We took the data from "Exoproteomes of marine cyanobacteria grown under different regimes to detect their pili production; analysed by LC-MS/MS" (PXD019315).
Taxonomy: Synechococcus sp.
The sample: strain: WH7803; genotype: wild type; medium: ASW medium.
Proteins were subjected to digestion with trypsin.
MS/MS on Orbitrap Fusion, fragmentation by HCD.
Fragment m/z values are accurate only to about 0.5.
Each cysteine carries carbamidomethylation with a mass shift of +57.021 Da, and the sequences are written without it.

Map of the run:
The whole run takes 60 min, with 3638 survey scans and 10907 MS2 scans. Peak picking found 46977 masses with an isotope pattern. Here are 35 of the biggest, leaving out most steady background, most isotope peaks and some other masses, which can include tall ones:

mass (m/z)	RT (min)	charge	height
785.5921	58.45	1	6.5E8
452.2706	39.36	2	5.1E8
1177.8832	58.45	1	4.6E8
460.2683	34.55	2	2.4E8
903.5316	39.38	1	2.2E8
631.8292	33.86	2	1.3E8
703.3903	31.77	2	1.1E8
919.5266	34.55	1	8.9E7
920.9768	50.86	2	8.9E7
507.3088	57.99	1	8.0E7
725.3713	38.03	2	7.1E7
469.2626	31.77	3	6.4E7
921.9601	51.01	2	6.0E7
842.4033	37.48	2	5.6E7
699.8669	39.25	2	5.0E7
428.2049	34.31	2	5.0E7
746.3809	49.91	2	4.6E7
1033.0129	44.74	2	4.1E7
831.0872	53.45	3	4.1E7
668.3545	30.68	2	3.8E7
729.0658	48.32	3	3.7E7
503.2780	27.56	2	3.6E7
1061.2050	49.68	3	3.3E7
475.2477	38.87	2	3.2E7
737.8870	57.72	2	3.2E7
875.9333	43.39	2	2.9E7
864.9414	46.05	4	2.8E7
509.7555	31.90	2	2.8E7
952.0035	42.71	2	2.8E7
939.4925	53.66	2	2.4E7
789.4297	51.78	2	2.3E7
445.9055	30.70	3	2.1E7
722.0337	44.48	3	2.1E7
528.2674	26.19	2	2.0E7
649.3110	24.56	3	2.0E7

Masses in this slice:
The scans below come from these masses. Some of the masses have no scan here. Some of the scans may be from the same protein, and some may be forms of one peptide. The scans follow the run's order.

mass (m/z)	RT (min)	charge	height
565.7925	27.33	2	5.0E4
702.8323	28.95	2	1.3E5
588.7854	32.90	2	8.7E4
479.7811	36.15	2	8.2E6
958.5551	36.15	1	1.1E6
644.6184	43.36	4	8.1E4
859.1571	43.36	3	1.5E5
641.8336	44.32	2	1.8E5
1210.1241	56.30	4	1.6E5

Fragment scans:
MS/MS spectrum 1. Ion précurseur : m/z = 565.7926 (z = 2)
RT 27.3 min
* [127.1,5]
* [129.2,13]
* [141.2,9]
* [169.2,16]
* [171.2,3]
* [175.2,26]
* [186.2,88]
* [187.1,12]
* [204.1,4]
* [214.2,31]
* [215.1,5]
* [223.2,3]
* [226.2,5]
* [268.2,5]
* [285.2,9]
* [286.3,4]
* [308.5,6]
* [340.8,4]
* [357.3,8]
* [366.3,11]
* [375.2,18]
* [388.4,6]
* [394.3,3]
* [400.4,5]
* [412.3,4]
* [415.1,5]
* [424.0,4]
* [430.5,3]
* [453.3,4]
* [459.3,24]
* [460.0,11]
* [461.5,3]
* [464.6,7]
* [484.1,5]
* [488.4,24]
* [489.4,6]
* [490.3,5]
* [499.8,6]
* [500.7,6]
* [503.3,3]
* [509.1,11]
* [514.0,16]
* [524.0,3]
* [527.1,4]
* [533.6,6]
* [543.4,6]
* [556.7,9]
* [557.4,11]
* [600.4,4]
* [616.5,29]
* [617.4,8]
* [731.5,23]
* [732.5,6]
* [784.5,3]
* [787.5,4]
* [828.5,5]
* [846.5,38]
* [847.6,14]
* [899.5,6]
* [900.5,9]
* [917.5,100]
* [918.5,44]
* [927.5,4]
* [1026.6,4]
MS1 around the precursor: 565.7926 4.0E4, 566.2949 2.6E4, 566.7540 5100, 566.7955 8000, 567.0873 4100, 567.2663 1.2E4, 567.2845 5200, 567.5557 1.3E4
Proposed peptide: NVADDKIAER 0.99
Fragment ions: 175.2 is y1, 186.2 is a2, 214.2 is b2, 268.2 is b3-NH3, 285.2 is b3, 366.3 is y6++, 375.2 is y3, 459.3 is y8++, 488.4 is y4, 489.4 is y4 isotope, 509.1 is y9++, 556.7 is prec-H2O++, 616.5 is y5, 617.4 is y5 isotope, 731.5 is y6, 732.5 is y6 isotope, 828.5 is y7-H2O, 846.5 is y7, 847.6 is y7 isotope, 899.5 is y8-H2O, 900.5 is y8-NH3, 917.5 is y8, 918.5 is y8 isotope

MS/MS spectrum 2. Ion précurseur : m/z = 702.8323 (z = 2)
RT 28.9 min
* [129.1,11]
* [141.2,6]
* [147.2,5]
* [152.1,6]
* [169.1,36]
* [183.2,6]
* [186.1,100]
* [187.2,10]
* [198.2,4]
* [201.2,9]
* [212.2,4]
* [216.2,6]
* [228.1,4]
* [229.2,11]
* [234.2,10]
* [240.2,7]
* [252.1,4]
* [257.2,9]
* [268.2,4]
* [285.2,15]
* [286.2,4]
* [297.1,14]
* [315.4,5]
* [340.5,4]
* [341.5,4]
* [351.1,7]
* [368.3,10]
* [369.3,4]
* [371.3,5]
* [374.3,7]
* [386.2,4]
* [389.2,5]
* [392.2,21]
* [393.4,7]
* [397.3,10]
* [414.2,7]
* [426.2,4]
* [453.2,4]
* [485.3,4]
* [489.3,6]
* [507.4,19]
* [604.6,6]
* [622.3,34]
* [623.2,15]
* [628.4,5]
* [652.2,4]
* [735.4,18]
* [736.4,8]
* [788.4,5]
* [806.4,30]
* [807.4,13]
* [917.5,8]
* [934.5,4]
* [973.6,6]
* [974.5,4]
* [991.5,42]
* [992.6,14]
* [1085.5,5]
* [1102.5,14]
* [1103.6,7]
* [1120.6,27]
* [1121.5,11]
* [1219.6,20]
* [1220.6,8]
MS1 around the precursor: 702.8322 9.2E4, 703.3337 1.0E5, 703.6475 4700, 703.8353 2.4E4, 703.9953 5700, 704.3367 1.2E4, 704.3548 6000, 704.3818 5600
Proposed peptide: GQVEGQAIDDGTSK 0.99
Fragment ions: 129.1 is y1-H2O, 147.2 is y1, 169.1 is b2-NH3, 186.1 is b2, 216.2 is y2-H2O, 234.2 is y2, 257.2 is a3, 268.2 is b3-NH3, 285.2 is b3, 368.3 is y7++, 374.3 is y4-H2O, 386.2 is a4, 392.2 is y4, 397.3 is b4-NH3, 414.2 is b4, 453.2 is b5-H2O, 489.3 is y5-H2O, 507.4 is y5, 622.3 is y6, 623.2 is y6 isotope, 652.2 is b7-H2O, 735.4 is y7, 736.4 is y7 isotope, 788.4 is y8-H2O, 806.4 is y8, 807.4 is y8 isotope, 917.5 is y9-NH3, 934.5 is y9, 973.6 is y10-H2O, 991.5 is y10, 992.6 is y10 isotope, 1102.5 is y11-H2O, 1120.6 is y11, 1121.5 is y11 isotope, 1219.6 is y12, 1220.6 is y12 isotope

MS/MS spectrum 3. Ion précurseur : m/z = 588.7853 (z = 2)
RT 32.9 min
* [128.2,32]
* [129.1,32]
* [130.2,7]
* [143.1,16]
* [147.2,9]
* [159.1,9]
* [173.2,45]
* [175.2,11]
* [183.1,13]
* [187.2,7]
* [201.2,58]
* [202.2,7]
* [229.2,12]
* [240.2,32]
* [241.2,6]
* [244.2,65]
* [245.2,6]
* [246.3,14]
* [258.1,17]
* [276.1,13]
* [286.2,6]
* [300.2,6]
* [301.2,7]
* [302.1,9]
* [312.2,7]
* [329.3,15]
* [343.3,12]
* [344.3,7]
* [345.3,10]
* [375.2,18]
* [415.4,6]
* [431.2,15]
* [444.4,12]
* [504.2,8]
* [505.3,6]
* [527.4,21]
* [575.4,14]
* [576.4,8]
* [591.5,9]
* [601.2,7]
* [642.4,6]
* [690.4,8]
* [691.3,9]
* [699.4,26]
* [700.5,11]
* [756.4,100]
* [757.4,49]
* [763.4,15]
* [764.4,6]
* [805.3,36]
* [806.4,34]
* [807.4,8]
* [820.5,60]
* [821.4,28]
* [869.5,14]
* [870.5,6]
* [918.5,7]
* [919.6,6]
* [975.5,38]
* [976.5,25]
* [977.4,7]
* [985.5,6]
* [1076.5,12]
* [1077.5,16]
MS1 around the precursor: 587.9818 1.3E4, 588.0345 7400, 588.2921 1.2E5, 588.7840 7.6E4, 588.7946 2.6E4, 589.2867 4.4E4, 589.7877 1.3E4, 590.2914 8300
Proposed peptide: GADLGGDM[Oxidation]VVAR 0.99
Fragment ions: 175.2 is y1, 229.2 is y2-NH3, 244.2 is b3, 246.3 is y2, 329.3 is a4, 345.3 is y3, 444.4 is y4, 591.5 is y5, 763.4 is y7, 764.4 is y7 isotope, 820.5 is y8, 821.4 is y8 isotope, 985.5 is b11-NH3

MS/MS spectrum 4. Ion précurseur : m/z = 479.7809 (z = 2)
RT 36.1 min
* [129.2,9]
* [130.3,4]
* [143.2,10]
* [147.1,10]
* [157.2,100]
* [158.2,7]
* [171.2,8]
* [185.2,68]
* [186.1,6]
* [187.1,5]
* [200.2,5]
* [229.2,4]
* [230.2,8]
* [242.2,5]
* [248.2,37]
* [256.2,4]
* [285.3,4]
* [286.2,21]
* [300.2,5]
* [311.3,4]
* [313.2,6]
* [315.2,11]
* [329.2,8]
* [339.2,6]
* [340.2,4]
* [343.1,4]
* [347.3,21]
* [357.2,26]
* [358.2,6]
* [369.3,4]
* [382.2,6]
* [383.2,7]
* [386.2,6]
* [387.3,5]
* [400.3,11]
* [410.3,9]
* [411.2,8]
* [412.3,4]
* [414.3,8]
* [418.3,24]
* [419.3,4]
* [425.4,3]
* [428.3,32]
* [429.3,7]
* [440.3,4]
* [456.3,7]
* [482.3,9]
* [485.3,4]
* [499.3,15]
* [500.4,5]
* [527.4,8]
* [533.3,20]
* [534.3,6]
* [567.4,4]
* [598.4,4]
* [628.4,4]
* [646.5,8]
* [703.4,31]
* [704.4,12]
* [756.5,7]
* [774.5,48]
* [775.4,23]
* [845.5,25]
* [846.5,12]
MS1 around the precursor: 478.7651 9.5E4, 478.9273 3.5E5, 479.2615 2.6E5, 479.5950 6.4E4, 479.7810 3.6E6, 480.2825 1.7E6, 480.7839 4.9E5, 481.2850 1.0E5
Proposed peptide: LAAGLDAVTK 0.99
Fragment ions: 129.2 is y1-H2O, 147.1 is y1, 157.2 is a2, 185.2 is b2, 230.2 is y2-H2O, 248.2 is y2, 256.2 is b3, 285.3 is a4, 313.2 is b4, 329.2 is y3-H2O, 347.3 is y3, 400.3 is y4-H2O, 418.3 is y4, 419.3 is y4 isotope, 533.3 is y5, 534.3 is y5 isotope, 628.4 is y6-H2O, 646.5 is y6, 703.4 is y7, 704.4 is y7 isotope, 756.5 is y8-H2O, 774.5 is y8, 775.4 is y8 isotope, 845.5 is y9, 846.5 is y9 isotope

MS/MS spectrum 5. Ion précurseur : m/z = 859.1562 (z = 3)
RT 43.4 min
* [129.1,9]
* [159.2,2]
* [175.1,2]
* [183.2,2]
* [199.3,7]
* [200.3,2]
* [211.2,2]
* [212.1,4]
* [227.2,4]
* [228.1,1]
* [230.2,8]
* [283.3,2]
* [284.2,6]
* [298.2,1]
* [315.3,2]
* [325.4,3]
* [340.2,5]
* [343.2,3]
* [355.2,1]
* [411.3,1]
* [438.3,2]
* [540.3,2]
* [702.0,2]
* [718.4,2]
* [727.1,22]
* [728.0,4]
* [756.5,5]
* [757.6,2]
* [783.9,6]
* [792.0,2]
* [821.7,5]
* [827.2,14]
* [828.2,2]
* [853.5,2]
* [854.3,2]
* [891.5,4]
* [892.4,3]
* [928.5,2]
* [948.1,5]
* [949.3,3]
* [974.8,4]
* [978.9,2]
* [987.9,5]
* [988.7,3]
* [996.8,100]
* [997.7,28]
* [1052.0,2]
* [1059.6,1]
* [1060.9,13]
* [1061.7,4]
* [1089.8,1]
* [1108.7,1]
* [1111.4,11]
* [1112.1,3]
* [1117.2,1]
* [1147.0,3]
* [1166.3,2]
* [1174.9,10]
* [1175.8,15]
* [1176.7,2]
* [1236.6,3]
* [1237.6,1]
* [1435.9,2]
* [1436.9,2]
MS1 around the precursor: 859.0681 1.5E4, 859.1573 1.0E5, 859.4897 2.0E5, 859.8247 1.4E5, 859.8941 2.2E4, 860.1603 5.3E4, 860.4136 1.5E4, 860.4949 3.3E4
Proposed peptide: LIGATKPLEAEPGTIRGDLAINIGR 0.99
Fragment ions: 175.1 is y1, 199.3 is a2, 227.2 is b2, 230.2 is y4++, 284.2 is b3, 438.3 is b5-H2O, 727.1 is y14++, 756.5 is y7, 757.6 is y7 isotope, 783.9 is y23+++, 821.7 is y24+++, 827.2 is y16++, 891.5 is y17++, 948.1 is y18++, 996.8 is y19++, 1060.9 is y20++, 1111.4 is y21++, 1147.0 is y22++, 1174.9 is y23++

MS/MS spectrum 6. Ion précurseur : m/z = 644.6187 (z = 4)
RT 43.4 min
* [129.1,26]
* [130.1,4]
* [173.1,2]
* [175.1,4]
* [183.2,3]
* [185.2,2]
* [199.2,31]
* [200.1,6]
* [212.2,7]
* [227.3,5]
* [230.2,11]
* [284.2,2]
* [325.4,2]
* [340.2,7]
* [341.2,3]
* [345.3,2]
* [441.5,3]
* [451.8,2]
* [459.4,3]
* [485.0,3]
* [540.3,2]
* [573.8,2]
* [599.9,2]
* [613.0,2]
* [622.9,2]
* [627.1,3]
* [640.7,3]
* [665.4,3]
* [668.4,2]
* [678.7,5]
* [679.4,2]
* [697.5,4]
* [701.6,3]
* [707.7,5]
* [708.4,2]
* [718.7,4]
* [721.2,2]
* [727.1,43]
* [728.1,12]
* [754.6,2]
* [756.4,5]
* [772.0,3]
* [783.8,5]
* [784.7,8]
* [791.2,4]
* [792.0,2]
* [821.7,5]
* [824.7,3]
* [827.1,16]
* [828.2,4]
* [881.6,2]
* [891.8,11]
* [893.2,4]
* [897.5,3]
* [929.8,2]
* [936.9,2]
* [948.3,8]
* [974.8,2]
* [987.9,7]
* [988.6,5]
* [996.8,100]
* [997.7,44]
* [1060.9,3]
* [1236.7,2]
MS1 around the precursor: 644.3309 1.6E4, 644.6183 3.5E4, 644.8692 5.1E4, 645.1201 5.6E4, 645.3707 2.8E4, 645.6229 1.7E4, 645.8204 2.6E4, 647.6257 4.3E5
The same neutral mass as scan 5, at another charge and at about the same time. The peaks in common include scan 5's y1, y4++, y7, y14++, y16++, y17++, y18++ and y19++.
Proposed peptide: LIGATKPLEAEPGTIRGDLAINIGR 0.99
Fragment ions: 175.1 is y1, 199.2 is a2, 227.3 is b2, 230.2 is y4++, 284.2 is b3, 345.3 is y3, 459.4 is y4, 678.7 is y13++, 727.1 is y14++, 756.4 is y7, 824.7 is b16++, 827.1 is y16++, 891.8 is y17++, 948.3 is y18++, 996.8 is y19++

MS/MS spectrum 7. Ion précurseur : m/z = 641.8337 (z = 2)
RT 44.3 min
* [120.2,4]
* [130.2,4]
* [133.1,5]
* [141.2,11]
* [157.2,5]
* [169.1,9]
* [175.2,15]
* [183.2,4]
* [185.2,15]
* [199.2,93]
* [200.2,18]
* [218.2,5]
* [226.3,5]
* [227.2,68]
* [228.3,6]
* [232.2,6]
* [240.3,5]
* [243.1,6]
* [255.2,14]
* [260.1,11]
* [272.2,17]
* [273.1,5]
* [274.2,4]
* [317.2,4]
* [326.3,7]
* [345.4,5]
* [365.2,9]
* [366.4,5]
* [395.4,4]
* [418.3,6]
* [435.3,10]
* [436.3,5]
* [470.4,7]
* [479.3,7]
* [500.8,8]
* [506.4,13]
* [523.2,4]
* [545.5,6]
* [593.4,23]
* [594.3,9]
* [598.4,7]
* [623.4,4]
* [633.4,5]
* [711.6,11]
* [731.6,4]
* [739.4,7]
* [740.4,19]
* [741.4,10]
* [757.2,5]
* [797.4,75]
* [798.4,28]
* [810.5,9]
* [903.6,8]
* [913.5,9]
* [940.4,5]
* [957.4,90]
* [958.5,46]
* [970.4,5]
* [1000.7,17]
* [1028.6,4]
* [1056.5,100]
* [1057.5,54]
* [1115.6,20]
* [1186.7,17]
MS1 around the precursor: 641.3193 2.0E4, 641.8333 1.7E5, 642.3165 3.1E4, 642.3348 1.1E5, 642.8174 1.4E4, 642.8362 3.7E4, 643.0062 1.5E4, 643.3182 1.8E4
Proposed peptide: LIVCGFSAYPR 0.99
Fragment ions: 120.2 is imm(F), 157.2 is y1-H2O, 175.2 is y1, 199.2 is a2, 227.2 is b2, 255.2 is y2-NH3, 272.2 is y2, 326.3 is b3, 418.3 is y3-NH3, 435.3 is y3, 479.3 is y8++, 506.4 is y4, 593.4 is y5, 594.3 is y5 isotope, 740.4 is y6, 741.4 is y6 isotope, 797.4 is y7, 798.4 is y7 isotope, 940.4 is y8-NH3, 957.4 is y8, 958.5 is y8 isotope, 1056.5 is y9, 1057.5 is y9 isotope

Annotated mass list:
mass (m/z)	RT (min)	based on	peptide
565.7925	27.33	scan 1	NVADDKIAER
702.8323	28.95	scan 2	GQVEGQAIDDGTSK
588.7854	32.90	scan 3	GADLGGDM[Oxidation]VVAR
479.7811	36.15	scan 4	LAAGLDAVTK
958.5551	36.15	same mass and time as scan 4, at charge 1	LAAGLDAVTK
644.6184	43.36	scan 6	LIGATKPLEAEPGTIRGDLAINIGR
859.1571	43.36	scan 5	LIGATKPLEAEPGTIRGDLAINIGR
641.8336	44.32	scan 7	LIVCGFSAYPR
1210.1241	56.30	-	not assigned